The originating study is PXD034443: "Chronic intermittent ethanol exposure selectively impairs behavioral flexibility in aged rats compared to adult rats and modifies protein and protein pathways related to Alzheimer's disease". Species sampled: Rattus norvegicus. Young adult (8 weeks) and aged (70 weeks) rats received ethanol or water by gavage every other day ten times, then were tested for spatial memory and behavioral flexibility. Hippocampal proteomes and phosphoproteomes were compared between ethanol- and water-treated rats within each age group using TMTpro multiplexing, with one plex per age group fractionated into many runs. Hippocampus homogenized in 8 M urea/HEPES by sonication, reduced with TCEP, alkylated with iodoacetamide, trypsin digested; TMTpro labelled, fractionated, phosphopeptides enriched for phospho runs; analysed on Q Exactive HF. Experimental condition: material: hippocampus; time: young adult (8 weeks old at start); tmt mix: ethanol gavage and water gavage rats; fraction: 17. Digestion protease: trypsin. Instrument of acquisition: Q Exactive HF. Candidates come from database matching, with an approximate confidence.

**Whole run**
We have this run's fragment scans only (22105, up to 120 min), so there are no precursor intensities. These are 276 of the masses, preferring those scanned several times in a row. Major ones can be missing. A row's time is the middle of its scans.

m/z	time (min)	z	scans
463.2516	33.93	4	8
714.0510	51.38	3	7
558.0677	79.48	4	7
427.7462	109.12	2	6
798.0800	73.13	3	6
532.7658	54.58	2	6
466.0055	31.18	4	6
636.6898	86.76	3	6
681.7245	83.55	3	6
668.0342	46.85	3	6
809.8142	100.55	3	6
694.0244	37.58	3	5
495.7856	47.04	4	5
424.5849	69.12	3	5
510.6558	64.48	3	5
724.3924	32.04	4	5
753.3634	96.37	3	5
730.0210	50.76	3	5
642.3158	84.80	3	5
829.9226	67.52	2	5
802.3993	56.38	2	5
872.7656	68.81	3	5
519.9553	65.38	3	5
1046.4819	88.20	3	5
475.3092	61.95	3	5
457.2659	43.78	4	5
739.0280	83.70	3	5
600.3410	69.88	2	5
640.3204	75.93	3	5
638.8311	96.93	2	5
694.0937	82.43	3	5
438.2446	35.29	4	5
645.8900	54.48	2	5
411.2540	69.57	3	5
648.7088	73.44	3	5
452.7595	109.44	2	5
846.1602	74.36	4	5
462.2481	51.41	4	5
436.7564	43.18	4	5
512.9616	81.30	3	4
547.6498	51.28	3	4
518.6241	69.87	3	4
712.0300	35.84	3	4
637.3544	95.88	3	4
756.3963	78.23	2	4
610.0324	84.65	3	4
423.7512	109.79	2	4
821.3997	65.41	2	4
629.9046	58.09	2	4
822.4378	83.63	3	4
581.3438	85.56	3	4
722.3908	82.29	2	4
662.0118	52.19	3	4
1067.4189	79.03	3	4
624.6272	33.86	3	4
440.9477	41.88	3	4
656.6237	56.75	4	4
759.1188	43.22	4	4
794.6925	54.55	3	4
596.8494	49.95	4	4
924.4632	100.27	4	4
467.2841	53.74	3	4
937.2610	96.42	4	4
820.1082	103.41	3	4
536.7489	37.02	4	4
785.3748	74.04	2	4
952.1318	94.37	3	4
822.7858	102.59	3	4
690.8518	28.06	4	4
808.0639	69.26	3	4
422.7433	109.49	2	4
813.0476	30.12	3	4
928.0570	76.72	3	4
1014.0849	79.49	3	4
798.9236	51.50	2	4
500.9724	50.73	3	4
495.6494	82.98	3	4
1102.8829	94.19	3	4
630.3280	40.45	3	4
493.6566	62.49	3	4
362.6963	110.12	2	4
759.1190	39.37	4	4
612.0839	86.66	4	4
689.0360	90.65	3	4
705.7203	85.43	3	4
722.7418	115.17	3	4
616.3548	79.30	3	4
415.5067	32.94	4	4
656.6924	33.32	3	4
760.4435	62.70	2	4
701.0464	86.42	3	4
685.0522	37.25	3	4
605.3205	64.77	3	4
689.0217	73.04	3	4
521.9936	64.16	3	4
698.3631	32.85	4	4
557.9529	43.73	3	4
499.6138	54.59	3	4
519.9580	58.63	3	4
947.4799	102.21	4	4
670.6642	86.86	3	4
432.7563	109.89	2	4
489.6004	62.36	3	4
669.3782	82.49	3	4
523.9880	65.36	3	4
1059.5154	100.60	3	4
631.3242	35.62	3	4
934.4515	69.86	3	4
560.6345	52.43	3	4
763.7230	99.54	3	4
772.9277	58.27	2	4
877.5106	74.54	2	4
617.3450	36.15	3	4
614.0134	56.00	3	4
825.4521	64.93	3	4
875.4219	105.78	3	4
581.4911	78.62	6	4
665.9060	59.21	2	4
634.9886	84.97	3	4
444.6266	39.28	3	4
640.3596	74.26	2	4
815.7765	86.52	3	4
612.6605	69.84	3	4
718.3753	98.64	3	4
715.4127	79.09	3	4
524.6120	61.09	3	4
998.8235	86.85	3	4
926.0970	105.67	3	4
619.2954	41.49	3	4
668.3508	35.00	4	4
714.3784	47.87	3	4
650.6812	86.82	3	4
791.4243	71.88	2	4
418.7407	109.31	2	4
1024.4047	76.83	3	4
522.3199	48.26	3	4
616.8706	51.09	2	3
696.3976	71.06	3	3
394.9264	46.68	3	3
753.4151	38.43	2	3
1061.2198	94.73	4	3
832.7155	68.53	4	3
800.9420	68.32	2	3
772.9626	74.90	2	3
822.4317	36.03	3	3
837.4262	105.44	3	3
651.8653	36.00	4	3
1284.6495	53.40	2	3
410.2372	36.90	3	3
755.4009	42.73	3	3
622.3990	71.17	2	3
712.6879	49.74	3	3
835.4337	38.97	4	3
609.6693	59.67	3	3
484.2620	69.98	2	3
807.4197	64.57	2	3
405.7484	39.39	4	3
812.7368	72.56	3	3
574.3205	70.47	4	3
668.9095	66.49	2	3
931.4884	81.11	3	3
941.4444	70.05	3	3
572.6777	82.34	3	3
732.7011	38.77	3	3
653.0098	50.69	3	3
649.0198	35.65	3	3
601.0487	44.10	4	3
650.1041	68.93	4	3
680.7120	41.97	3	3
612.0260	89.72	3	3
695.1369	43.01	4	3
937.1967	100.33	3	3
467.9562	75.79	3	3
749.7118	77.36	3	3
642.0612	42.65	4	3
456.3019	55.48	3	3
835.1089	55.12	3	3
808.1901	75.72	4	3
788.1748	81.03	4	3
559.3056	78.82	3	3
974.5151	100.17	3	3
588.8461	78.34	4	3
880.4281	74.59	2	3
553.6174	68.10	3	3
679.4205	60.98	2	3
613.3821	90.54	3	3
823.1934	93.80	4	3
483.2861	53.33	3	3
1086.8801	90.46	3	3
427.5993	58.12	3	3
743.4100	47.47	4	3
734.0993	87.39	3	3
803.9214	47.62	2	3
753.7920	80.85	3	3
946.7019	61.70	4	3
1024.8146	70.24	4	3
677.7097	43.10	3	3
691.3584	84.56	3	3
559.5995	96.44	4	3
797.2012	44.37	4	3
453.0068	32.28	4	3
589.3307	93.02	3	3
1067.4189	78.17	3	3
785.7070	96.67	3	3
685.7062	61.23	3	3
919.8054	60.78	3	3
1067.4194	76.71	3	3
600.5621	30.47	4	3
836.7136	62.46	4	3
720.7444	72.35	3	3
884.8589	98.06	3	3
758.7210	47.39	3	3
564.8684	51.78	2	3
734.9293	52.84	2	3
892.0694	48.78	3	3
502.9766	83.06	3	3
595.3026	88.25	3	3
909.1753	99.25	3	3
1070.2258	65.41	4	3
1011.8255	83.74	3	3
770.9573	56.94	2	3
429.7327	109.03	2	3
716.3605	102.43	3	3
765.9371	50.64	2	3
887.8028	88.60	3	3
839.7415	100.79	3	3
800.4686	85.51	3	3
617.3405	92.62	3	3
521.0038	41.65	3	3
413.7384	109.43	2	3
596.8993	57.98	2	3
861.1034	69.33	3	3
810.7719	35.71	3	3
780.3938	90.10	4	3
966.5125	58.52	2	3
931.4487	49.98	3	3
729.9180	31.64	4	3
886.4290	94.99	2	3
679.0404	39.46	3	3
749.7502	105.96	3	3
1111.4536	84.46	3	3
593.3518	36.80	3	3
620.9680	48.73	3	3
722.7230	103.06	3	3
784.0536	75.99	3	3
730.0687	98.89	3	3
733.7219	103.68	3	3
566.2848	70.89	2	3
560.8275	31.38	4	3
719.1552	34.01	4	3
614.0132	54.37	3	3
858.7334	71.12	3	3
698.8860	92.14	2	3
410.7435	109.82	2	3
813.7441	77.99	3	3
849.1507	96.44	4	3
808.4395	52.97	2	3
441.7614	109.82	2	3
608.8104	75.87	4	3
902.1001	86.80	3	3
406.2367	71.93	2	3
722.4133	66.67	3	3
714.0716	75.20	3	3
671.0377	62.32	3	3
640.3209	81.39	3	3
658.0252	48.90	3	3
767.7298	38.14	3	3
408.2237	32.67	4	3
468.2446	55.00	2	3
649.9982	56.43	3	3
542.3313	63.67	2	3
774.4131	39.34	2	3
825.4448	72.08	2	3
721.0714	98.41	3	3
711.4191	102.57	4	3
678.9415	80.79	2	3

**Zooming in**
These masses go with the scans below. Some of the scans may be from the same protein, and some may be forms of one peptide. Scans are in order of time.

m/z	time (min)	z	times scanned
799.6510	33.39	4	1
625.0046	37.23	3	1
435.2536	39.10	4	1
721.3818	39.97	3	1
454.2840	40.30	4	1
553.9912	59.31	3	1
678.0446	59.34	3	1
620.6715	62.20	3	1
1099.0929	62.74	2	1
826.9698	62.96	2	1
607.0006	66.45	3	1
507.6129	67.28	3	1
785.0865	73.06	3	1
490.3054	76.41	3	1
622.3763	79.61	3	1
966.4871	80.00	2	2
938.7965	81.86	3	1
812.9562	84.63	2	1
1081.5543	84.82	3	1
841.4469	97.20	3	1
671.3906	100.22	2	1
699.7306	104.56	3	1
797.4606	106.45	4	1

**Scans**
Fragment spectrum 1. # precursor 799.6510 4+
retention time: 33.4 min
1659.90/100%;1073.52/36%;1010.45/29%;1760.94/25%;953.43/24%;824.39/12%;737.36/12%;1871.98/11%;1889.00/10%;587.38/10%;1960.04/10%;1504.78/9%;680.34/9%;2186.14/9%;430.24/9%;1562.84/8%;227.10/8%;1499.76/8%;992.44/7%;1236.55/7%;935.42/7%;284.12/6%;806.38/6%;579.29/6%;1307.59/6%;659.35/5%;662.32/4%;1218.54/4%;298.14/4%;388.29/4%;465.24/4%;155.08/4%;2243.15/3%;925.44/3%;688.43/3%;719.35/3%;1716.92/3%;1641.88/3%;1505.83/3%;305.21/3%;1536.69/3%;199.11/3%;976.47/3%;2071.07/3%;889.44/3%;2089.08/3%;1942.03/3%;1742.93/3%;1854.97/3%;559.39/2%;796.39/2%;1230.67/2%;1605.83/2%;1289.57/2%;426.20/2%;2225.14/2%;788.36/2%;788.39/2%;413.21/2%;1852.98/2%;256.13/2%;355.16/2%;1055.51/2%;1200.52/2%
Best match: (tmtpro)-C(cam)NTGSEGPEAQTPGK(tmtpro)PSTETQPGTR
Assignment confidence: 99%
Could also be: none
Peak annotations:
| m/z | ion |
|---|---|
| 155.08 | GP internal |
| 199.11 | TP internal |
| 227.10 | PE internal |
| 256.13 | TPG internal |
| 284.12 | EGP internal |
| 298.14 | PEA internal |
| 305.21 | cleaved tag |
| 355.16 | GPEA internal |
| 413.21 | y4-NH3 |
| 426.20 | PEAQ internal |
| 430.24 | y4 |
| 465.24 | b1 |
| 579.29 | b2 |
| 587.38 | PGK(tmtpro) internal |
| 659.35 | y6 |
| 662.32 | b3-H2O |
| 680.34 | b3 |
| 688.43 | TPGK(tmtpro) internal |
| 719.35 | b4-H2O |
| 737.36 | b4 |
| 788.39 | y7 |
| 796.39 | a5 |
| 806.38 | b5-H2O |
| 824.39 | b5 |
| 889.44 | y8 |
| 925.44 | a6 |
| 935.42 | b6-H2O |
| 953.43 | b6 |
| 976.47 | y9 |
| 992.44 | b7-H2O |
| 1010.45 | b7 |
| 1055.51 | y10-H2O |
| 1073.52 | y10 |
| 1218.54 | b9-H2O |
| 1236.55 | b9 |
| 1289.57 | b10-H2O |
| 1307.59 | b10 |
| 1505.83 | y11 |
| 1536.69 | b12 |
| 1562.84 | y12 |
| 1641.88 | y13-H2O |
| 1659.90 | y13 |
| 1742.93 | y14-H2O |
| 1760.94 | y14 |
| 1871.98 | y15-NH3 |
| 1889.00 | y15 |
| 1942.03 | y16-H2O |
| 1960.04 | y16 |
| 2071.07 | y17-H2O |
| 2089.08 | y17 |
| 2186.14 | y18 |
| 2225.14 | y19-H2O |
| 2243.15 | y19 |

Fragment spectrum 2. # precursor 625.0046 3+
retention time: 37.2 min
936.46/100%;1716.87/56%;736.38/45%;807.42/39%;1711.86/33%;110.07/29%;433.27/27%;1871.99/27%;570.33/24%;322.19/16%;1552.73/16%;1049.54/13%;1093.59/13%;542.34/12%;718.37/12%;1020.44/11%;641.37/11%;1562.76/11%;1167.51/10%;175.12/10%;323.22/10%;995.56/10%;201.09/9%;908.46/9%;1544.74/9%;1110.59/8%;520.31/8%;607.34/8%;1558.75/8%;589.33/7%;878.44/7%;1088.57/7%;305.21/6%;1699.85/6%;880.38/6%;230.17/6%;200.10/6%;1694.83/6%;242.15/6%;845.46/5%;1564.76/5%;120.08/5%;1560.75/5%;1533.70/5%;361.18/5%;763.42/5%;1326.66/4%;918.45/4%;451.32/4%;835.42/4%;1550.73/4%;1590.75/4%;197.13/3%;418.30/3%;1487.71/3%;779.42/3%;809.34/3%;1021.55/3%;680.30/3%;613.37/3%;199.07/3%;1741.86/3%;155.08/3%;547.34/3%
Best match: (tmtpro)-LETDDQEMK(tmtpro)R
Assignment confidence: 90%
Could also be: none
Peak annotations:
| m/z | ion |
|---|---|
| 175.12 | y1 |
| 305.21 | cleaved tag |
| 418.30 | b1 |
| 547.34 | b2 |
| 763.42 | b4 |
| 878.44 | b5 |
| 995.56 | y5 |
| 1110.59 | y6 |
| 1326.66 | y8 |
Probably mixed in: (tmtpro)-QHAFGM(ox)AENEDFR [z=3] - y2 322.19, b2 570.33, b3 641.37, y5 680.30, y6 809.34, b5 845.46, y7 880.38

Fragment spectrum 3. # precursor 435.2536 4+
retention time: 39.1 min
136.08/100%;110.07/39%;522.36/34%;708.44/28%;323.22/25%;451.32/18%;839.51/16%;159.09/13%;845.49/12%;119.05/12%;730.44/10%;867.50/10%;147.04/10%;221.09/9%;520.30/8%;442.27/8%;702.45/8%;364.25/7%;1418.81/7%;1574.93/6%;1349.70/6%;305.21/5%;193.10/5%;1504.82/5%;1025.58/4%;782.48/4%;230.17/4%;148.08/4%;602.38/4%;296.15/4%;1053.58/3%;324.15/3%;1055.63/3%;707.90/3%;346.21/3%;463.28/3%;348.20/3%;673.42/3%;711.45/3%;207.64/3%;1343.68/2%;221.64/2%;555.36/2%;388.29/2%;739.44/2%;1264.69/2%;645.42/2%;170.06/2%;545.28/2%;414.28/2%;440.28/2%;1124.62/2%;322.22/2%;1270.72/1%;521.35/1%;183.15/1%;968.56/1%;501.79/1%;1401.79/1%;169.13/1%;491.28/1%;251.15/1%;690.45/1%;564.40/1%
Best match: (tmtpro)-YGASPLHWAK(tmtpro)
Assignment confidence: 99%
Could also be: none
Peak annotations:
| m/z | ion |
|---|---|
| 110.07 | imm(H) |
| 136.08 | imm(Y) |
| 159.09 | imm(W) |
| 251.15 | LH internal |
| 296.15 | HW-CO internal |
| 305.21 | cleaved tag |
| 324.15 | HW internal |
| 346.21 | y3-NH3 2+ |
| 348.20 | PLH internal |
| 440.28 | a1 |
| 451.32 | y1 |
| 522.36 | y2 |
| 708.44 | y3 |
| 845.49 | y4 |
| 1055.63 | y6 |
| 1270.72 | y9 |

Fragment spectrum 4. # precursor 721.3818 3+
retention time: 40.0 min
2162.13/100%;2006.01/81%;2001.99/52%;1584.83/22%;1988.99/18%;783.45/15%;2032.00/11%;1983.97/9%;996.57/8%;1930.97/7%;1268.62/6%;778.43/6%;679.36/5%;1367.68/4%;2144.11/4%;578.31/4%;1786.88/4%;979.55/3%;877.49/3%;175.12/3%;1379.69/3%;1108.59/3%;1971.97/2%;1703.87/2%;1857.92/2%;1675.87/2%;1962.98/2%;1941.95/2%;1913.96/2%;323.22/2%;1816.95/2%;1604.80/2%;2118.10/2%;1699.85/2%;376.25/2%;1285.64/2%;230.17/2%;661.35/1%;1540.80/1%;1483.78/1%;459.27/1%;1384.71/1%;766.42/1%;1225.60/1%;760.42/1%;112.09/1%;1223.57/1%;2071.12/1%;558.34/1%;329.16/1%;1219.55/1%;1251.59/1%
Best match: (tmtpro)-ASDTVVC(cam)EGRPQVLNGR
Assignment confidence: 99%
Could also be: none
Peak annotations:
| m/z | ion |
|---|---|
| 112.09 | imm(R-NH3) |
| 175.12 | y1 |
| 329.16 | y3-NH3 |
| 376.25 | b1 |
| 459.27 | y4 |
| 558.34 | y5 |
| 578.31 | b3 |
| 661.35 | b4-H2O |
| 679.36 | b4 |
| 760.42 | b5-H2O |
| 766.42 | y7-NH3 |
| 778.43 | b5 |
| 783.45 | y7 |
| 877.49 | b6 |
| 979.55 | y9-NH3 |
| 996.57 | y9 |
| 1108.59 | y10-NH3 |
| 1268.62 | y11-NH3 |
| 1285.64 | y11 |
| 1367.68 | y12-NH3 |
| 1379.69 | b10 |
| 1384.71 | y12 |
| 1483.78 | y13 |
| 1584.83 | y14 |
| 1604.80 | b12 |
| 1675.87 | a13 |
| 1699.85 | y15 |
| 1703.87 | b13 |
| 1786.88 | y16 |
| 1816.95 | b14 |
| 1913.96 | b15-NH3 |
| 2162.13 | parent |

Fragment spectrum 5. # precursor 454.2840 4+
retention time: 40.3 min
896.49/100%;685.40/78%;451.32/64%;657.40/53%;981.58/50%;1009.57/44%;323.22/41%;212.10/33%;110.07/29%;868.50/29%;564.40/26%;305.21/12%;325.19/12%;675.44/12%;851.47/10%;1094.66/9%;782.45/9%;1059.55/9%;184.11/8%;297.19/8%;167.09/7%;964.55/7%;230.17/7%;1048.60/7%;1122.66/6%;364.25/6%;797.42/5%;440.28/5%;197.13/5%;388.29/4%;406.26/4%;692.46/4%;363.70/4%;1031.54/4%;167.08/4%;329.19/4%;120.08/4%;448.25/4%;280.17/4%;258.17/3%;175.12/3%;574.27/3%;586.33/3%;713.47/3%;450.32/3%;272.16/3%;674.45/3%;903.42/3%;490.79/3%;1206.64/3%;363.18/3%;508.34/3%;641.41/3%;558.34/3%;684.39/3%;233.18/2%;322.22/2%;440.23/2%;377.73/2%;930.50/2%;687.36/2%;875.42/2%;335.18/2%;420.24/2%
Best match: (tmtpro)-VSGHPNIIQLK(tmtpro)
Assignment confidence: 99%
Could also be: none
Peak annotations:
| m/z | ion |
|---|---|
| 110.07 | imm(H) |
| 184.11 | PN-CO internal |
| 212.10 | PN internal |
| 305.21 | cleaved tag |
| 325.19 | PNI internal |
| 440.23 | b6-NH3 2+ |
| 451.32 | y1 |
| 564.40 | y2 |
| 657.40 | a4 |
| 674.45 | y3-H2O |
| 675.44 | y3-NH3 |
| 685.40 | b4 |
| 692.46 | y3 |
| 782.45 | b5 |
| 868.50 | a6 |
| 896.49 | b6 |
| 981.58 | a7 |
| 1009.57 | b7 |
| 1094.66 | a8 |
| 1122.66 | b8 |

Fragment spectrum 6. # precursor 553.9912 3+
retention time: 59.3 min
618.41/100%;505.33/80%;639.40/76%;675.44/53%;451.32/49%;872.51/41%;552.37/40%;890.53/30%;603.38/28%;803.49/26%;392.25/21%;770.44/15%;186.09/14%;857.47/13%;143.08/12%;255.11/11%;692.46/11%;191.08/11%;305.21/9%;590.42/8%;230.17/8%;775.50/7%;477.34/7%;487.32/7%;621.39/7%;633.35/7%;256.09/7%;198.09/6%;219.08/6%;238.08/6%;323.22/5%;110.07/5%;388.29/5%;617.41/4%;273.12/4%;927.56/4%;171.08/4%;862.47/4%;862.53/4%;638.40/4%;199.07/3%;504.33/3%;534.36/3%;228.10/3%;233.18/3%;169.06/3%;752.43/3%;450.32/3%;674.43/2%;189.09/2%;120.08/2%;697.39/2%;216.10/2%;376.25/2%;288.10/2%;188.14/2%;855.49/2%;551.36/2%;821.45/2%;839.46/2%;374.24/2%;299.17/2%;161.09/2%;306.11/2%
Best match: (tmtpro)-SLLGQSMSTK(tmtpro)
Assignment confidence: 99%
Could also be: none
Peak annotations:
| m/z | ion |
|---|---|
| 161.09 | ST-CO internal |
| 171.08 | ST-H2O internal |
| 186.09 | GQ internal |
| 189.09 | ST internal |
| 191.08 | SM-CO internal |
| 198.09 | QS-H2O internal |
| 216.10 | QS internal |
| 219.08 | SM internal |
| 255.11 | GQS-H2O internal |
| 273.12 | GQS internal |
| 288.10 | SMS-H2O internal |
| 299.17 | LGQ internal |
| 305.21 | cleaved tag |
| 306.11 | SMS internal |
| 392.25 | b1 |
| 451.32 | y1 |
| 477.34 | a2 |
| 487.32 | b2-H2O |
| 505.33 | b2 |
| 534.36 | y2-H2O |
| 552.37 | y2 |
| 590.42 | a3 |
| 618.41 | b3 |
| 621.39 | y3-H2O |
| 639.40 | y3 |
| 675.44 | b4 |
| 752.43 | y4-H2O |
| 770.44 | y4 |
| 775.50 | a5 |
| 803.49 | b5 |
| 839.46 | y5-H2O |
| 857.47 | y5 |
| 862.53 | a6 |
| 872.51 | b6-H2O |
| 890.53 | b6 |

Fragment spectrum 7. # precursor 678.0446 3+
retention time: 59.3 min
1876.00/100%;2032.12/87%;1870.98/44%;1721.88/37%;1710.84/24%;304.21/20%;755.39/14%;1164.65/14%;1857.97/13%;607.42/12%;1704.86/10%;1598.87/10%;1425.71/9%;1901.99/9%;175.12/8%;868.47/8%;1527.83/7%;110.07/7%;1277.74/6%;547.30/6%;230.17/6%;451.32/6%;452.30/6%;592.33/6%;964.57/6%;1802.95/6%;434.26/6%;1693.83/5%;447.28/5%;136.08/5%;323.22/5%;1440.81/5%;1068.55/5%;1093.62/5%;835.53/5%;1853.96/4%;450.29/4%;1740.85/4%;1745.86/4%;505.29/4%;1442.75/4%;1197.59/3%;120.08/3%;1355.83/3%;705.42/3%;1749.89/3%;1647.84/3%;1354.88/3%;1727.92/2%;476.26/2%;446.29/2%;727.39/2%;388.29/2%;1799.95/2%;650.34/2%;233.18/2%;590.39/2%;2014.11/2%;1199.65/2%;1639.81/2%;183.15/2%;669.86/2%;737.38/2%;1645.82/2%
Best match: (tmtpro)-EASYIAEELDK(tmtpro)R
Assignment confidence: 99%
Could also be: none
Peak annotations:
| m/z | ion |
|---|---|
| 136.08 | imm(Y) |
| 175.12 | y1 |
| 304.21 | y2 2+ |
| 434.26 | b1 |
| 505.29 | b2 |
| 590.39 | y2-NH3 |
| 592.33 | b3 |
| 607.42 | y2 |
| 705.42 | y3-NH3 |
| 727.39 | a4 |
| 737.38 | b4-H2O |
| 755.39 | b4 |
| 835.53 | y4 |
| 868.47 | b5 |
| 964.57 | y5 |
| 1068.55 | b7 |
| 1093.62 | y6 |
| 1164.65 | y7 |
| 1197.59 | b8 |
| 1277.74 | y8 |
| 1425.71 | b10 |
| 1440.81 | y9 |
| 1527.83 | y10 |
| 1598.87 | y11 |
| 2032.12 | parent |

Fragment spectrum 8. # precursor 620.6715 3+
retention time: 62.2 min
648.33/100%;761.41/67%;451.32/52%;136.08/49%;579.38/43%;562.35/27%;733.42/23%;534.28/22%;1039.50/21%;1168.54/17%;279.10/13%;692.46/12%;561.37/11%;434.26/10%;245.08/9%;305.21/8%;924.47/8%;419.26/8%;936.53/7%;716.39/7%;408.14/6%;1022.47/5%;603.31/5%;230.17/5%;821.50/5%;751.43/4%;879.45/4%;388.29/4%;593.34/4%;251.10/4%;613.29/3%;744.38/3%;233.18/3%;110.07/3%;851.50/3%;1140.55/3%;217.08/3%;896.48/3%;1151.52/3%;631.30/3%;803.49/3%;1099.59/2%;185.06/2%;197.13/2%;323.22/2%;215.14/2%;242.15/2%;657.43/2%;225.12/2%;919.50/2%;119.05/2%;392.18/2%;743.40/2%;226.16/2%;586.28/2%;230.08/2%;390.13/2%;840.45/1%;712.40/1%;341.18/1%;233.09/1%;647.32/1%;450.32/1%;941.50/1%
Best match: (tmtpro)-NDNIYDELQK(tmtpro)
Assignment confidence: 99%
Could also be: none
Peak annotations:
| m/z | ion |
|---|---|
| 136.08 | imm(Y) |
| 217.08 | DE-CO internal |
| 226.16 | y1 2+ |
| 230.08 | DN internal |
| 242.15 | LQ internal |
| 245.08 | DE internal |
| 251.10 | YD-CO internal |
| 279.10 | YD internal |
| 305.21 | cleaved tag |
| 390.13 | YDE-H2O internal |
| 392.18 | IYD internal |
| 408.14 | YDE internal |
| 419.26 | b1 |
| 451.32 | y1 |
| 534.28 | b2 |
| 561.37 | y2-H2O |
| 562.35 | y2-NH3 |
| 579.38 | y2 |
| 631.30 | b3-NH3 |
| 648.33 | b3 |
| 692.46 | y3 |
| 733.42 | a4 |
| 743.40 | b4-H2O |
| 744.38 | b4-NH3 |
| 761.41 | b4 |
| 803.49 | y4-H2O |
| 821.50 | y4 |
| 896.48 | a5 |
| 919.50 | y5-NH3 |
| 924.47 | b5 |
| 936.53 | y5 |
| 1022.47 | b6-NH3 |
| 1039.50 | b6 |
| 1099.59 | y6 |
| 1140.55 | a7 |
| 1151.52 | b7-NH3 |
| 1168.54 | b7 |

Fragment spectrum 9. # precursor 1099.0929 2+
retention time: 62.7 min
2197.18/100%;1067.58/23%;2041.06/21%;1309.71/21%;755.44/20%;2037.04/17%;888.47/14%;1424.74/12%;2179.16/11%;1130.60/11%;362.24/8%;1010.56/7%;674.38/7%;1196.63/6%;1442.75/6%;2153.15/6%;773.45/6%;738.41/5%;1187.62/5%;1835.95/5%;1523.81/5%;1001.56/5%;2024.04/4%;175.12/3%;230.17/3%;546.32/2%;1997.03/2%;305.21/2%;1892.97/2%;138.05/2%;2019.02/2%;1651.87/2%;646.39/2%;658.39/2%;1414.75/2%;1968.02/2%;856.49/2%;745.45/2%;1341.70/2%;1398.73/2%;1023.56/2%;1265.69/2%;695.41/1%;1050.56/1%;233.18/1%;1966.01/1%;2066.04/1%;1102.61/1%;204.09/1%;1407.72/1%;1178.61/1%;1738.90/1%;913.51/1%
Best match: (tmtpro)-GPSQVDLEGPGTPPTTLAR
Assignment confidence: 99%
Could also be: none
Peak annotations:
| m/z | ion |
|---|---|
| 175.12 | y1 |
| 305.21 | cleaved tag |
| 362.24 | b1 |
| 546.32 | b3 |
| 646.39 | a4 |
| 658.39 | y6 |
| 674.38 | b4 |
| 738.41 | y7-NH3 |
| 745.45 | a5 |
| 755.44 | y7 |
| 773.45 | b5 |
| 856.49 | y8 |
| 888.47 | b6 |
| 913.51 | y9 |
| 1001.56 | b7 |
| 1010.56 | y10 |
| 1050.56 | y11-NH3 |
| 1067.58 | y11 |
| 1102.61 | a8 |
| 1130.60 | b8 |
| 1178.61 | y12-H2O |
| 1187.62 | b9 |
| 1196.63 | y12 |
| 1309.71 | y13 |
| 1341.70 | b11 |
| 1407.72 | y14-NH3 |
| 1414.75 | a12 |
| 1424.74 | y14 |
| 1442.75 | b12 |
| 1523.81 | y15 |
| 1651.87 | y16 |
| 1738.90 | y17 |
| 1835.95 | y18 |
| 2197.18 | parent |

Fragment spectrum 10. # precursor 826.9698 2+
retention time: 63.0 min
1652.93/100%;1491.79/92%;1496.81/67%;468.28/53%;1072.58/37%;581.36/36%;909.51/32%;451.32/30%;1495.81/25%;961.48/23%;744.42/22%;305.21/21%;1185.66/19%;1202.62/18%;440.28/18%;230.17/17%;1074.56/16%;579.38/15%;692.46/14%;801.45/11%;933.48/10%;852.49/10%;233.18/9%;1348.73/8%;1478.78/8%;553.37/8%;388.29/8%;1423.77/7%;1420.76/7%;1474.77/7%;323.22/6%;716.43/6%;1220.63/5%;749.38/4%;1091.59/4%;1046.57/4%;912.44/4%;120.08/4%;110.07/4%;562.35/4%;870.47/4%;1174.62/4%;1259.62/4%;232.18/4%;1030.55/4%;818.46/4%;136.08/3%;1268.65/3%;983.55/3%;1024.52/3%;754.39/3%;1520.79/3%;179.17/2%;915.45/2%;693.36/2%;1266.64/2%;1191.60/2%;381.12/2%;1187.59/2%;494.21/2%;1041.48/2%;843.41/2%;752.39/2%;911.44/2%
Best match: (tmtpro)-YIYGC(cam)LQK(tmtpro)
Assignment confidence: 99%
Could also be: none
Peak annotations:
| m/z | ion |
|---|---|
| 136.08 | imm(Y) |
| 305.21 | cleaved tag |
| 381.12 | YGC(cam) internal |
| 440.28 | a1 |
| 451.32 | y1 |
| 468.28 | b1 |
| 494.21 | IYGC(cam) internal |
| 553.37 | a2 |
| 562.35 | y2-NH3 |
| 579.38 | y2 |
| 581.36 | b2 |
| 692.46 | y3 |
| 716.43 | a3 |
| 744.42 | b3 |
| 801.45 | b4 |
| 818.46 | parent-NH3 2+ |
| 852.49 | y4 |
| 909.51 | y5 |
| 933.48 | a5 |
| 961.48 | b5 |
| 1046.57 | a6 |
| 1072.58 | y6 |
| 1074.56 | b6 |
| 1174.62 | a7 |
| 1185.66 | y7 |
| 1202.62 | b7 |
| 1652.93 | parent |

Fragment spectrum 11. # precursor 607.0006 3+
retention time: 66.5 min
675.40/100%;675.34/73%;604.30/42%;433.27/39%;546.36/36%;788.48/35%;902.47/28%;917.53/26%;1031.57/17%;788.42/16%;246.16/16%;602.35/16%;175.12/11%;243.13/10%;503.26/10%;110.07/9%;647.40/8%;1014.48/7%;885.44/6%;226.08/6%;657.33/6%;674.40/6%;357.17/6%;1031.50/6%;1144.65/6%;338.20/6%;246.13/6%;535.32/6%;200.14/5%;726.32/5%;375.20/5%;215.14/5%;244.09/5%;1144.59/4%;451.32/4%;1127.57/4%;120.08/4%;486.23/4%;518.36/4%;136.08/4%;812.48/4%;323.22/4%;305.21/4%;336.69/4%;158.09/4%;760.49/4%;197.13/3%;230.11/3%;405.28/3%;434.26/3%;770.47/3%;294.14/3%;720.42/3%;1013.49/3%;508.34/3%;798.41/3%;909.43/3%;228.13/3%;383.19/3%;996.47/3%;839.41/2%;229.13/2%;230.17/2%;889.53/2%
Best match: (tmtpro)-QLELENLATQEAR
Assignment confidence: 99%
Could also be: none
Peak annotations:
| m/z | ion |
|---|---|
| 158.09 | y1-NH3 |
| 175.12 | y1 |
| 200.14 | NL-CO internal |
| 215.14 | LE-CO internal |
| 226.08 | EN-H2O internal |
| 228.13 | NL internal |
| 229.13 | y2-NH3 |
| 230.11 | TQ internal |
| 243.13 | LE internal |
| 244.09 | EN internal |
| 246.16 | y2 |
| 294.14 | y5-NH3 2+ |
| 305.21 | cleaved tag |
| 357.17 | LEN internal |
| 375.20 | y3 |
| 405.28 | a1 |
| 433.27 | b1 |
| 486.23 | y4-NH3 |
| 503.26 | y4 |
| 518.36 | a2 |
| 546.36 | b2 |
| 604.30 | y5 |
| 647.40 | a3 |
| 657.33 | y6-H2O |
| 675.34 | y6 |
| 675.40 | b3 |
| 760.49 | a4 |
| 770.47 | b4-H2O |
| 788.42 | y7 |
| 788.48 | b4 |
| 885.44 | y8-NH3 |
| 889.53 | a5 |
| 902.47 | y8 |
| 917.53 | b5 |
| 1013.49 | y9-H2O |
| 1014.48 | y9-NH3 |
| 1031.57 | b6 |
| 1127.57 | y10-NH3 |
| 1144.59 | y10 |
| 1144.65 | b7 |

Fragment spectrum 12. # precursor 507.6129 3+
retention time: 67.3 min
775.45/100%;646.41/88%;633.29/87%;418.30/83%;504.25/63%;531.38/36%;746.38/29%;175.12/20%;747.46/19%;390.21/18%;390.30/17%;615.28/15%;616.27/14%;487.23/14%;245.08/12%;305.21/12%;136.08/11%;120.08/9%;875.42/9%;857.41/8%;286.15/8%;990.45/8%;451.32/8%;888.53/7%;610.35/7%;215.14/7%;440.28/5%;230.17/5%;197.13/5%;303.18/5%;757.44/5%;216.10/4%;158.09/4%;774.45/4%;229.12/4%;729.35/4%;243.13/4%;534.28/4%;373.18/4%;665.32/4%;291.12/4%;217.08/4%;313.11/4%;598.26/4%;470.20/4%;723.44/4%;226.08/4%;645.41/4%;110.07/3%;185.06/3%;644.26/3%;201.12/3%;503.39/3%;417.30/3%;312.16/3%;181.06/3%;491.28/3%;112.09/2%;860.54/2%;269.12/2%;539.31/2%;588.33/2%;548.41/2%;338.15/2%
Best match: (tmtpro)-LIDELENSQR
Assignment confidence: 99%
Could also be: none
Peak annotations:
| m/z | ion |
|---|---|
| 112.09 | imm(R-NH3) |
| 158.09 | y1-NH3 |
| 175.12 | y1 |
| 201.12 | ID-CO internal |
| 215.14 | EL-CO internal |
| 216.10 | SQ internal |
| 217.08 | DE-CO internal |
| 229.12 | ID internal |
| 243.13 | EL internal |
| 245.08 | DE internal |
| 286.15 | y2-NH3 |
| 303.18 | y2 |
| 305.21 | cleaved tag |
| 373.18 | y3-NH3 |
| 390.21 | y3 |
| 390.30 | a1 |
| 418.30 | b1 |
| 487.23 | y4-NH3 |
| 503.39 | a2 |
| 504.25 | y4 |
| 531.38 | b2 |
| 615.28 | y5-H2O |
| 616.27 | y5-NH3 |
| 633.29 | y5 |
| 646.41 | b3 |
| 729.35 | y6-NH3 |
| 746.38 | y6 |
| 747.46 | a4 |
| 757.44 | b4-H2O |
| 775.45 | b4 |
| 857.41 | y7-H2O |
| 860.54 | a5 |
| 875.42 | y7 |
| 888.53 | b5 |
| 990.45 | y8 |

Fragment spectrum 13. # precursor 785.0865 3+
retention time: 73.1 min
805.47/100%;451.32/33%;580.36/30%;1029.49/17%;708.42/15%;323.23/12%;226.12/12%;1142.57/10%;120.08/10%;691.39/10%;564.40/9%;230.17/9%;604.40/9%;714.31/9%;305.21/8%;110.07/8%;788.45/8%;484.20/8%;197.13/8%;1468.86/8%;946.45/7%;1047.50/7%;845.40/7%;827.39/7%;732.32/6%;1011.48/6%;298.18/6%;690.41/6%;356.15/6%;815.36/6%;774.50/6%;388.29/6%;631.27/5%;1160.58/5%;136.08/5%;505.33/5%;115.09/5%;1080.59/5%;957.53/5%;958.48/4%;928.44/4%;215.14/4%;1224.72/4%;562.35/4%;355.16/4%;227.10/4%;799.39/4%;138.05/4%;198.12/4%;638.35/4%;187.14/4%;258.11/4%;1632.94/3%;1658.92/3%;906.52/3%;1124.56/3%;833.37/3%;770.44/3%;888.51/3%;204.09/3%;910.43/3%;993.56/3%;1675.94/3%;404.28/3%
Best match: ITTPEEQFTLISSTPQEK(tmtpro)
Assignment confidence: 99%
Could also be: none
Peak annotations:
| m/z | ion |
|---|---|
| 120.08 | imm(F) |
| 187.14 | a2 |
| 197.13 | b2-H2O |
| 198.12 | PQ-CO internal |
| 215.14 | b2 |
| 226.12 | PQ internal |
| 227.10 | PE internal |
| 258.11 | EQ internal |
| 298.18 | b3-H2O |
| 305.21 | cleaved tag |
| 355.16 | PQE internal |
| 356.15 | PEE internal |
| 451.32 | y1 |
| 484.20 | PEEQ internal |
| 562.35 | y2-H2O |
| 580.36 | y2 |
| 631.27 | PEEQF internal |
| 690.41 | y3-H2O |
| 691.39 | y3-NH3 |
| 708.42 | y3 |
| 732.32 | PEEQFT internal |
| 788.45 | y4-NH3 |
| 799.39 | b7 |
| 805.47 | y4 |
| 888.51 | y5-H2O |
| 906.52 | y5 |
| 928.44 | b8-H2O |
| 946.45 | b8 |
| 993.56 | y6 |
| 1029.49 | b9-H2O |
| 1047.50 | b9 |
| 1080.59 | y7 |
| 1142.57 | b10-H2O |
| 1160.58 | b10 |

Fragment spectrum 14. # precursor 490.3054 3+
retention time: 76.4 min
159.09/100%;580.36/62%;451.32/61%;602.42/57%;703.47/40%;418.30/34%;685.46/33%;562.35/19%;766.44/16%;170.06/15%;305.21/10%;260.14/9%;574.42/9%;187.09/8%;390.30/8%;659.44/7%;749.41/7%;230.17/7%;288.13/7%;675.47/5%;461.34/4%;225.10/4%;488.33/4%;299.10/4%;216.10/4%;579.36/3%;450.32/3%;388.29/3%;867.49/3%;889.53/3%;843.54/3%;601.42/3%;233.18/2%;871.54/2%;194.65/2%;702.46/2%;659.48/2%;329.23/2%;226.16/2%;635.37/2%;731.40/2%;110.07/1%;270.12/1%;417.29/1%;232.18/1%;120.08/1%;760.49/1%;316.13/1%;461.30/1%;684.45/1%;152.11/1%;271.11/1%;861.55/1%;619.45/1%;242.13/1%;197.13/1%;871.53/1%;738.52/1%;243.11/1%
Best match: (tmtpro)-LALTWEK(tmtpro)
Assignment confidence: 99%
Could also be: none
Peak annotations:
| m/z | ion |
|---|---|
| 159.09 | imm(W) |
| 226.16 | y1 2+ |
| 260.14 | TW-CO internal |
| 270.12 | TW-H2O internal |
| 288.13 | TW internal |
| 305.21 | cleaved tag |
| 316.13 | WE internal |
| 390.30 | a1 |
| 418.30 | b1 |
| 451.32 | y1 |
| 461.34 | a2 |
| 562.35 | y2-H2O |
| 574.42 | a3 |
| 580.36 | y2 |
| 602.42 | b3 |
| 675.47 | a4 |
| 685.46 | b4-H2O |
| 703.47 | b4 |
| 749.41 | y3-NH3 |
| 766.44 | y3 |
| 867.49 | y4 |
| 871.54 | b5-H2O |

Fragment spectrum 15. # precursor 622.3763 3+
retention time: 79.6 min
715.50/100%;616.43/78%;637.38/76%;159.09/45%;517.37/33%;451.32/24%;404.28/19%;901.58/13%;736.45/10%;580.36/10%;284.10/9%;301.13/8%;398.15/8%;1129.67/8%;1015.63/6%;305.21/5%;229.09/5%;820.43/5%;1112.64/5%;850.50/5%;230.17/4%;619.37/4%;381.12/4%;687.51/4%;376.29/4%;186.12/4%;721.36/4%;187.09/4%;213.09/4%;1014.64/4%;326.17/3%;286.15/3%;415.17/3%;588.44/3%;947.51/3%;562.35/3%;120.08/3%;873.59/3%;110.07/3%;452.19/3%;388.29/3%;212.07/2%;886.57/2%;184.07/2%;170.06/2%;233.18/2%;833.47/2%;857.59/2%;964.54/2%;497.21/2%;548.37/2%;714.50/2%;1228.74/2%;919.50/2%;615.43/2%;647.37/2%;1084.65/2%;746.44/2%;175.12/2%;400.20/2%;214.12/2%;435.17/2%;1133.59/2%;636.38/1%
Best match: (tmtpro)-VIVVWNNVGEK(tmtpro)
Assignment confidence: 99%
Could also be: none
Peak annotations:
| m/z | ion |
|---|---|
| 159.09 | imm(W) |
| 186.12 | NV-CO internal |
| 214.12 | NV internal |
| 229.09 | NN internal |
| 286.15 | VW internal |
| 301.13 | WN internal |
| 305.21 | cleaved tag |
| 376.29 | a1 |
| 400.20 | VWN internal |
| 404.28 | b1 |
| 415.17 | WNN internal |
| 451.32 | y1 |
| 517.37 | b2 |
| 562.35 | y2-H2O |
| 580.36 | y2 |
| 588.44 | a3 |
| 616.43 | b3 |
| 619.37 | y3-H2O |
| 637.38 | y3 |
| 687.51 | a4 |
| 715.50 | b4 |
| 736.45 | y4 |
| 833.47 | y5-NH3 |
| 850.50 | y5 |
| 873.59 | a5 |
| 901.58 | b5 |
| 947.51 | y6-NH3 |
| 964.54 | y6 |
| 1015.63 | b6 |
| 1112.64 | b7-NH3 |
| 1129.67 | b7 |
| 1133.59 | y7-NH3 |
| 1228.74 | b8 |

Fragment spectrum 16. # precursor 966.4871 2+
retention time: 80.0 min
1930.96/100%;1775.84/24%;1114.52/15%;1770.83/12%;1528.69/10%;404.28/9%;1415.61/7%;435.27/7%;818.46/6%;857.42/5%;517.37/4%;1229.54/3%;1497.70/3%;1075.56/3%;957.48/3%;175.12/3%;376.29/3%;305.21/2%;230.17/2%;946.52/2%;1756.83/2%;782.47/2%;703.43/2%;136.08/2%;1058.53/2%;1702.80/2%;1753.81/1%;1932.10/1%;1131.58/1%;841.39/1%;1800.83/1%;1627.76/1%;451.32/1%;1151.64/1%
Best match: (tmtpro)-VIGEDGAEGYSDLFR
Assignment confidence: 99%
Could also be: none
Peak annotations:
| m/z | ion |
|---|---|
| 136.08 | imm(Y) |
| 175.12 | y1 |
| 305.21 | cleaved tag |
| 376.29 | a1 |
| 404.28 | b1 |
| 435.27 | y3 |
| 517.37 | b2 |
| 703.43 | b4 |
| 818.46 | b5 |
| 857.42 | y7 |
| 946.52 | b7 |
| 957.48 | parent-H2O 2+ |
| 1075.56 | b8 |
| 1114.52 | y10 |
| 1229.54 | y11 |
| 1415.61 | y13 |
| 1497.70 | b12 |
| 1528.69 | y14 |

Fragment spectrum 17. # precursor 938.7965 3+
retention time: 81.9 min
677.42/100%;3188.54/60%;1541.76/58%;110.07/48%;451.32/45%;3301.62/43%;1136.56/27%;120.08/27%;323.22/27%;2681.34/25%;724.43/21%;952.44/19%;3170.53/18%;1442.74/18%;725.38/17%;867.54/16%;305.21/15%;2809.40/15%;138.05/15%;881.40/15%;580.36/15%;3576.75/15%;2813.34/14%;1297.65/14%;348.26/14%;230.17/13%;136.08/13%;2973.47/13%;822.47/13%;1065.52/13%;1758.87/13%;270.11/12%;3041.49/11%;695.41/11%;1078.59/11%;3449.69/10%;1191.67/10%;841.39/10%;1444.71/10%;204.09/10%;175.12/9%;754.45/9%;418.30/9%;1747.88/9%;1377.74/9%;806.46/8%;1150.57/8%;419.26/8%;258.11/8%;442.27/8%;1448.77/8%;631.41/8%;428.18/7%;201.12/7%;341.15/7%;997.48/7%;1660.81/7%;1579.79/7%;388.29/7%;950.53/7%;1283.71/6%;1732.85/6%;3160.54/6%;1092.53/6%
Best match: (tmtpro)-C(cam)SAEEALAHPFFQEYVVEEVR
Assignment confidence: 99%
Could also be: none
Peak annotations:
| m/z | ion |
|---|---|
| 110.07 | imm(H) |
| 120.08 | imm(F) |
| 136.08 | imm(Y) |
| 175.12 | y1 |
| 305.21 | cleaved tag |
| 881.40 | b5 |
| 952.44 | b6 |
| 1065.52 | b7 |
| 1092.53 | b16 2+ |
| 1136.56 | b8 |
| 1150.57 | y9 |
| 1297.65 | y10 |
| 1444.71 | y11 |
| 1541.76 | y12 |
| 1660.81 | y13-H2O |

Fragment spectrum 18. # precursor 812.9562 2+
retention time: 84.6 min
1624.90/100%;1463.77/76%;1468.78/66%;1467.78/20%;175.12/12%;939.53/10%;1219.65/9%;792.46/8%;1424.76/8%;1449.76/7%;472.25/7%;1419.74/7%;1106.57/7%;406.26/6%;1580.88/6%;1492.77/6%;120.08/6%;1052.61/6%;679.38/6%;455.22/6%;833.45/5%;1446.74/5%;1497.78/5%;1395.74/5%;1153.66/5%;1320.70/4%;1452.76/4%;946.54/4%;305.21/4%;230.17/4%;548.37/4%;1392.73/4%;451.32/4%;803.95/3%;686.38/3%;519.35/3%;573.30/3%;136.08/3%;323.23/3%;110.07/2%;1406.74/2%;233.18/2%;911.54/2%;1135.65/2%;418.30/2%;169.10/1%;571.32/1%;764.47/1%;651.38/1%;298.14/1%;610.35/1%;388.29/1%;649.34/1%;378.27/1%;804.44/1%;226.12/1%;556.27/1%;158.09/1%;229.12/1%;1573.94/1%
Best match: (tmtpro)-TLC(cam)LFLTPAER
Assignment confidence: 99%
Could also be: none
Peak annotations:
| m/z | ion |
|---|---|
| 120.08 | imm(F) |
| 158.09 | y1-NH3 |
| 175.12 | y1 |
| 298.14 | PAE internal |
| 305.21 | cleaved tag |
| 378.27 | a1 |
| 406.26 | b1 |
| 455.22 | y4-NH3 |
| 472.25 | y4 |
| 519.35 | b2 |
| 556.27 | y5-NH3 |
| 573.30 | y5 |
| 651.38 | a3 |
| 679.38 | b3 |
| 686.38 | y6 |
| 764.47 | a4 |
| 792.46 | b4 |
| 803.95 | parent-H2O 2+ |
| 804.44 | parent-NH3 2+ |
| 833.45 | y7 |
| 911.54 | a5 |
| 939.53 | b5 |
| 946.54 | y8 |
| 1052.61 | b6 |
| 1106.57 | y9 |
| 1135.65 | b7-H2O |
| 1153.66 | b7 |
| 1219.65 | y10 |
| 1624.90 | parent |

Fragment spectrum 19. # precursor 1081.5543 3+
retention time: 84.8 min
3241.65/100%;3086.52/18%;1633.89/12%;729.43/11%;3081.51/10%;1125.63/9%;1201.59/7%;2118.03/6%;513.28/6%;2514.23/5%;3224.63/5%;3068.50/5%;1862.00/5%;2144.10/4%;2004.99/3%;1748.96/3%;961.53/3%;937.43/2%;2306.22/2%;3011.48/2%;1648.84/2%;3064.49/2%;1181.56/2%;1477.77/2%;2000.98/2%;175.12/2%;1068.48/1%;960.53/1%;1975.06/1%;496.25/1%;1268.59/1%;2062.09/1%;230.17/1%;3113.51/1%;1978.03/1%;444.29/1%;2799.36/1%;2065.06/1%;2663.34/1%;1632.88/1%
Best match: (tmtpro)-GSMNNEMLSPEVGPVRDPLADGVEVLGR
Assignment confidence: 90%
Could also be: none
Peak annotations:
| m/z | ion |
|---|---|
| 175.12 | y1 |
| 444.29 | y4 |
| 729.43 | y7 |
| 937.43 | b6 |
| 1068.48 | b7 |
| 1125.63 | y11 |
| 1181.56 | b8 |
| 1268.59 | b9 |
| 1632.88 | y16-NH3 |
| 1748.96 | y17 |
| 1975.06 | y19 |
| 2062.09 | y20 |
| 2118.03 | b17 |
| 2306.22 | y22 |
| 2514.23 | b21 |
| 2663.34 | y25 |
| 2799.36 | b24 |

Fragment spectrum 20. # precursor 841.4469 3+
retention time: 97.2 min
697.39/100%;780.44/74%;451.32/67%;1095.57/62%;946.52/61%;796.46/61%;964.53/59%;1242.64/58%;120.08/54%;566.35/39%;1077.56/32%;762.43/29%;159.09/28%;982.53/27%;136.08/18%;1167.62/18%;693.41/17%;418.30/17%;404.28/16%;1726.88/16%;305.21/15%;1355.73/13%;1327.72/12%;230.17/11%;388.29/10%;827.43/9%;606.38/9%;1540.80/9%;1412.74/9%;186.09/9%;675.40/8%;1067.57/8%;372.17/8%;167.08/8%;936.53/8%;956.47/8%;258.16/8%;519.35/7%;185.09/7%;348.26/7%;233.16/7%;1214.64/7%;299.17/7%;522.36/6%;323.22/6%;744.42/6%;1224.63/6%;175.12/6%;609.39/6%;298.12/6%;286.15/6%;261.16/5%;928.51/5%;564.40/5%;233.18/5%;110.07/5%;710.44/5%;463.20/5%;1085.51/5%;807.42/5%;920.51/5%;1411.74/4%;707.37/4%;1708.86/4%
Best match: (tmtpro)-LTSSSPSMFIGQWVMDK(tmtpro)
Assignment confidence: 99%
Could also be: none
Peak annotations:
| m/z | ion |
|---|---|
| 120.08 | imm(F) |
| 159.09 | imm(W) |
| 167.08 | SP-H2O internal |
| 185.09 | SP internal |
| 186.09 | GQ internal |
| 233.16 | FI-CO internal |
| 261.16 | FI internal |
| 299.17 | IGQ internal |
| 305.21 | cleaved tag |
| 372.17 | GQW internal |
| 418.30 | b1 |
| 451.32 | y1 |
| 463.20 | PSMF internal |
| 519.35 | b2 |
| 566.35 | y2 |
| 606.38 | b3 |
| 675.40 | b4-H2O |
| 693.41 | b4 |
| 697.39 | y3 |
| 762.43 | b5-H2O |
| 780.44 | b5 |
| 796.46 | y4 |
| 936.53 | a7 |
| 946.52 | b7-H2O |
| 964.53 | b7 |
| 982.53 | y5 |
| 1067.57 | a8 |
| 1077.56 | b8-H2O |
| 1095.57 | b8 |
| 1167.62 | y7 |
| 1214.64 | a9 |
| 1224.63 | b9-H2O |
| 1242.64 | b9 |
| 1327.72 | a10 |
| 1355.73 | b10 |
| 1412.74 | b11 |
| 1540.80 | b12 |
| 1708.86 | b13-H2O |
| 1726.88 | b13 |

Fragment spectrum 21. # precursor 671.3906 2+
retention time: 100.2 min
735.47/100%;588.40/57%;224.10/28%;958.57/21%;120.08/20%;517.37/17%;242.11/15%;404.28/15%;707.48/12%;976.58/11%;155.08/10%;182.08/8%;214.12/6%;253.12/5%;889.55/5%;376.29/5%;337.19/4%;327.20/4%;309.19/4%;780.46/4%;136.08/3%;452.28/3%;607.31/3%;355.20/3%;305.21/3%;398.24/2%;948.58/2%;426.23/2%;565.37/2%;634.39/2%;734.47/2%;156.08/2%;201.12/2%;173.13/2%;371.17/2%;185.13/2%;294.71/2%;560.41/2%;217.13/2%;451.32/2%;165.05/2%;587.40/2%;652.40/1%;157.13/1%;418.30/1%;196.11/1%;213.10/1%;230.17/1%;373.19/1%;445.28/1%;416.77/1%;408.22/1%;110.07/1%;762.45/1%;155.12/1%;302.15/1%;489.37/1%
Best match: (tmtpro)-VIAFPGSLAY
Assignment confidence: 99%
Could also be: none
Peak annotations:
| m/z | ion |
|---|---|
| 120.08 | imm(F) |
| 136.08 | imm(Y) |
| 155.08 | PG internal |
| 157.13 | IA-CO internal |
| 173.13 | SL-CO internal |
| 182.08 | y1 |
| 185.13 | IA internal |
| 201.12 | SL internal |
| 224.10 | PGS-H2O internal |
| 242.11 | PGS internal |
| 253.12 | y2 |
| 302.15 | FPG internal |
| 305.21 | cleaved tag |
| 355.20 | PGSL internal |
| 373.19 | AFPG internal |
| 376.29 | a1 |
| 404.28 | b1 |
| 426.23 | PGSLA internal |
| 489.37 | a2 |
| 517.37 | b2 |
| 560.41 | a3 |
| 588.40 | b3 |
| 607.31 | y6 |
| 707.48 | a4 |
| 735.47 | b4 |
| 889.55 | b6 |
| 948.58 | a7 |
| 958.57 | b7-H2O |
| 976.58 | b7 |

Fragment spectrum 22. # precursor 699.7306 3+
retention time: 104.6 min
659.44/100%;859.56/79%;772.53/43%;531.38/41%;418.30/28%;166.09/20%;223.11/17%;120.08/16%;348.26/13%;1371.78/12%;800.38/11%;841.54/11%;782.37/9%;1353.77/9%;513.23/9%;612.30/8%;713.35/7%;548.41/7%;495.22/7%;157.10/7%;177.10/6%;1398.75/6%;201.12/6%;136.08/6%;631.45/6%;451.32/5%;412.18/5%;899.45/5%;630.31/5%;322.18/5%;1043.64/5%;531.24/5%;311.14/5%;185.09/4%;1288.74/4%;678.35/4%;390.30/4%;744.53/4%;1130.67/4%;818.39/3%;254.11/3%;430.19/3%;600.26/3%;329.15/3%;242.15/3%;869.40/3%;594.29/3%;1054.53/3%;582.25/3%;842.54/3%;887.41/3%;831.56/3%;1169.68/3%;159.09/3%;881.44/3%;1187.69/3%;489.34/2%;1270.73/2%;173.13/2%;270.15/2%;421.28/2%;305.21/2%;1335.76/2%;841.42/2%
Best match: (tmtpro)-LLQISPSSGTTVTSVVGF
Assignment confidence: 99%
Could also be: none
Peak annotations:
| m/z | ion |
|---|---|
| 120.08 | imm(F) |
| 157.10 | VG internal |
| 166.09 | y1 |
| 173.13 | IS-CO internal |
| 185.09 | SP internal |
| 201.12 | IS internal |
| 223.11 | y2 |
| 242.15 | LQ internal |
| 305.21 | cleaved tag |
| 322.18 | y3 |
| 329.15 | PSSG internal |
| 390.30 | a1 |
| 418.30 | b1 |
| 430.19 | PSSGT internal |
| 531.24 | PSSGTT internal |
| 531.38 | b2 |
| 631.45 | a3 |
| 659.44 | b3 |
| 744.53 | a4 |
| 772.53 | b4 |
| 831.56 | a5 |
| 841.54 | b5-H2O |
| 842.54 | b5-NH3 |
| 859.56 | b5 |
| 1043.64 | b7 |
| 1054.53 | y11 |
| 1130.67 | b8 |
| 1169.68 | b9-H2O |
| 1187.69 | b9 |
| 1270.73 | b10-H2O |
| 1288.74 | b10 |
| 1371.78 | b11-H2O |

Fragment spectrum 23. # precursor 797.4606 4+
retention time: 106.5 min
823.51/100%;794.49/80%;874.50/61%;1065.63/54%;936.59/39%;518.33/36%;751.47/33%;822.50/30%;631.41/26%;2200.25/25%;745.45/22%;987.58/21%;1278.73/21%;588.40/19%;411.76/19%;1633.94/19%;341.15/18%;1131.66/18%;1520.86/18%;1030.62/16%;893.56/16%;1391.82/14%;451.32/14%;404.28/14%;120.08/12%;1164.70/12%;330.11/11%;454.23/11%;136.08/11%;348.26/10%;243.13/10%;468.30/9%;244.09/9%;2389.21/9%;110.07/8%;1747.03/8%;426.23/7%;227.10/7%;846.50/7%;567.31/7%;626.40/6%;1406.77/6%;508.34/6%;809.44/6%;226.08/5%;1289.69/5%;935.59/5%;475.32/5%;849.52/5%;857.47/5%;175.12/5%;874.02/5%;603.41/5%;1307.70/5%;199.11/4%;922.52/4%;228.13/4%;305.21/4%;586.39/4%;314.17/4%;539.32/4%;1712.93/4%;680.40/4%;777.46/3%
Best match: (tmtpro)-VNINELPENILLELFTHVPAPQLLR
Assignment confidence: 99%
Could also be: none
Peak annotations:
| m/z | ion |
|---|---|
| 110.07 | imm(H) |
| 120.08 | imm(F) |
| 175.12 | y1 |
| 199.11 | PE-CO internal |
| 226.08 | NE-H2O internal |
| 227.10 | PE internal |
| 228.13 | NI internal |
| 243.13 | EL internal |
| 244.09 | NE internal |
| 305.21 | cleaved tag |
| 341.15 | PEN internal |
| 404.28 | b1 |
| 454.23 | NELP internal |
| 518.33 | b2 |
| 567.31 | PENIL internal |
| 603.41 | a3 |
| 626.40 | y5 |
| 631.41 | b3 |
| 680.40 | PENILL internal |
| 745.45 | b4 |
| 777.46 | y7-NH3 |
| 794.49 | y7 |
| 846.50 | a5 |
| 857.47 | b5-NH3 |
| 874.02 | y15 2+ |
| 874.50 | b5 |
| 893.56 | y8 |
| 987.58 | b6 |
| 1030.62 | y9 |
| 1131.66 | y10 |
| 1278.73 | y11 |
| 1391.82 | y12 |
| 1520.86 | y13 |
| 1633.94 | y14 |
| 1747.03 | y15 |
| 2200.25 | y19 |

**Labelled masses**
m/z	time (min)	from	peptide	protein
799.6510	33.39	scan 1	(tmtpro)-C(cam)NTGSEGPEAQTPGK(tmtpro)PSTETQPGTR	Pitpnm1
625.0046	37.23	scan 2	(tmtpro)-LETDDQEMK(tmtpro)R	Camk4
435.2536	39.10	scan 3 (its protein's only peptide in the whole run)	(tmtpro)-YGASPLHWAK(tmtpro)	Pla2g6 (rests on one peptide)
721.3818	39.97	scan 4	(tmtpro)-ASDTVVC(cam)EGRPQVLNGR	Pitpnm1
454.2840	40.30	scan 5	(tmtpro)-VSGHPNIIQLK(tmtpro)	Phkg1
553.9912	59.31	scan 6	(tmtpro)-SLLGQSMSTK(tmtpro)	Trappc9
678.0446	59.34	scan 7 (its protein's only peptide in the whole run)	(tmtpro)-EASYIAEELDK(tmtpro)R	Kif13b (rests on one peptide)
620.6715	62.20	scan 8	(tmtpro)-NDNIYDELQK(tmtpro)	Fhit
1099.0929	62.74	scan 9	(tmtpro)-GPSQVDLEGPGTPPTTLAR	Pitpnm1
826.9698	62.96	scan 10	(tmtpro)-YIYGC(cam)LQK(tmtpro)	Rasa1
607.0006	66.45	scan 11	(tmtpro)-QLELENLATQEAR	Ptpn1
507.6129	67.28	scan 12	(tmtpro)-LIDELENSQR	Kif21b
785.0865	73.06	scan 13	ITTPEEQFTLISSTPQEK(tmtpro)	Als2
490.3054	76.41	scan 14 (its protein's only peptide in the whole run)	(tmtpro)-LALTWEK(tmtpro)	Rapgef4 (rests on one peptide)
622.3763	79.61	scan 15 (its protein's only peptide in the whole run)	(tmtpro)-VIVVWNNVGEK(tmtpro)	Extl2 (rests on one peptide)
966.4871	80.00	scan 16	(tmtpro)-VIGEDGAEGYSDLFR	Kif21b
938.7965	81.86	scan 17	(tmtpro)-C(cam)SAEEALAHPFFQEYVVEEVR	Phkg1
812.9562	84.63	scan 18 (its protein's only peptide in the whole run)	(tmtpro)-TLC(cam)LFLTPAER	C9orf72 (rests on one peptide)
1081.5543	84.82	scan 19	(tmtpro)-GSMNNEMLSPEVGPVRDPLADGVEVLGR	Pitpnm1
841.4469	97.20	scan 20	(tmtpro)-LTSSSPSMFIGQWVMDK(tmtpro)	Als2
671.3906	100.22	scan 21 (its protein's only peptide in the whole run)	(tmtpro)-VIAFPGSLAY	Fcsk (rests on one peptide)
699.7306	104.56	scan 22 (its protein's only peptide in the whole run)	(tmtpro)-LLQISPSSGTTVTSVVGF	Map4k4 (rests on one peptide)
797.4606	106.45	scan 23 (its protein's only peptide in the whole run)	(tmtpro)-VNINELPENILLELFTHVPAPQLLR	Fbxo6 (rests on one peptide)

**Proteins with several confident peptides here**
- Scans 1, 4, 9 and 19: 4 peptides of Membrane-associated phosphatidylinositol transfer protein 1 (Pitpnm1, Q5U2N3). These scans cover residues 259-283, 592-619, 920-936 and 1210-1228 of its 1242 residues.
- Scans 5 and 17: 2 peptides of Phosphorylase b kinase gamma catalytic chain, skeletal muscle/heart isoform (Phkg1, P13286). These scans cover residues 81-91 and 277-297 of its 388 residues.
- Scans 12 and 16: 2 peptides of Kinesin-like protein KIF21B (Kif21b, F1M5N7). These scans cover residues 409-423 and 645-654 of its 1634 residues.
- Scans 13 and 20: 2 peptides of Alsin (Als2, P0C5Y8). These scans cover residues 970-987 and 1137-1153 of its 1651 residues.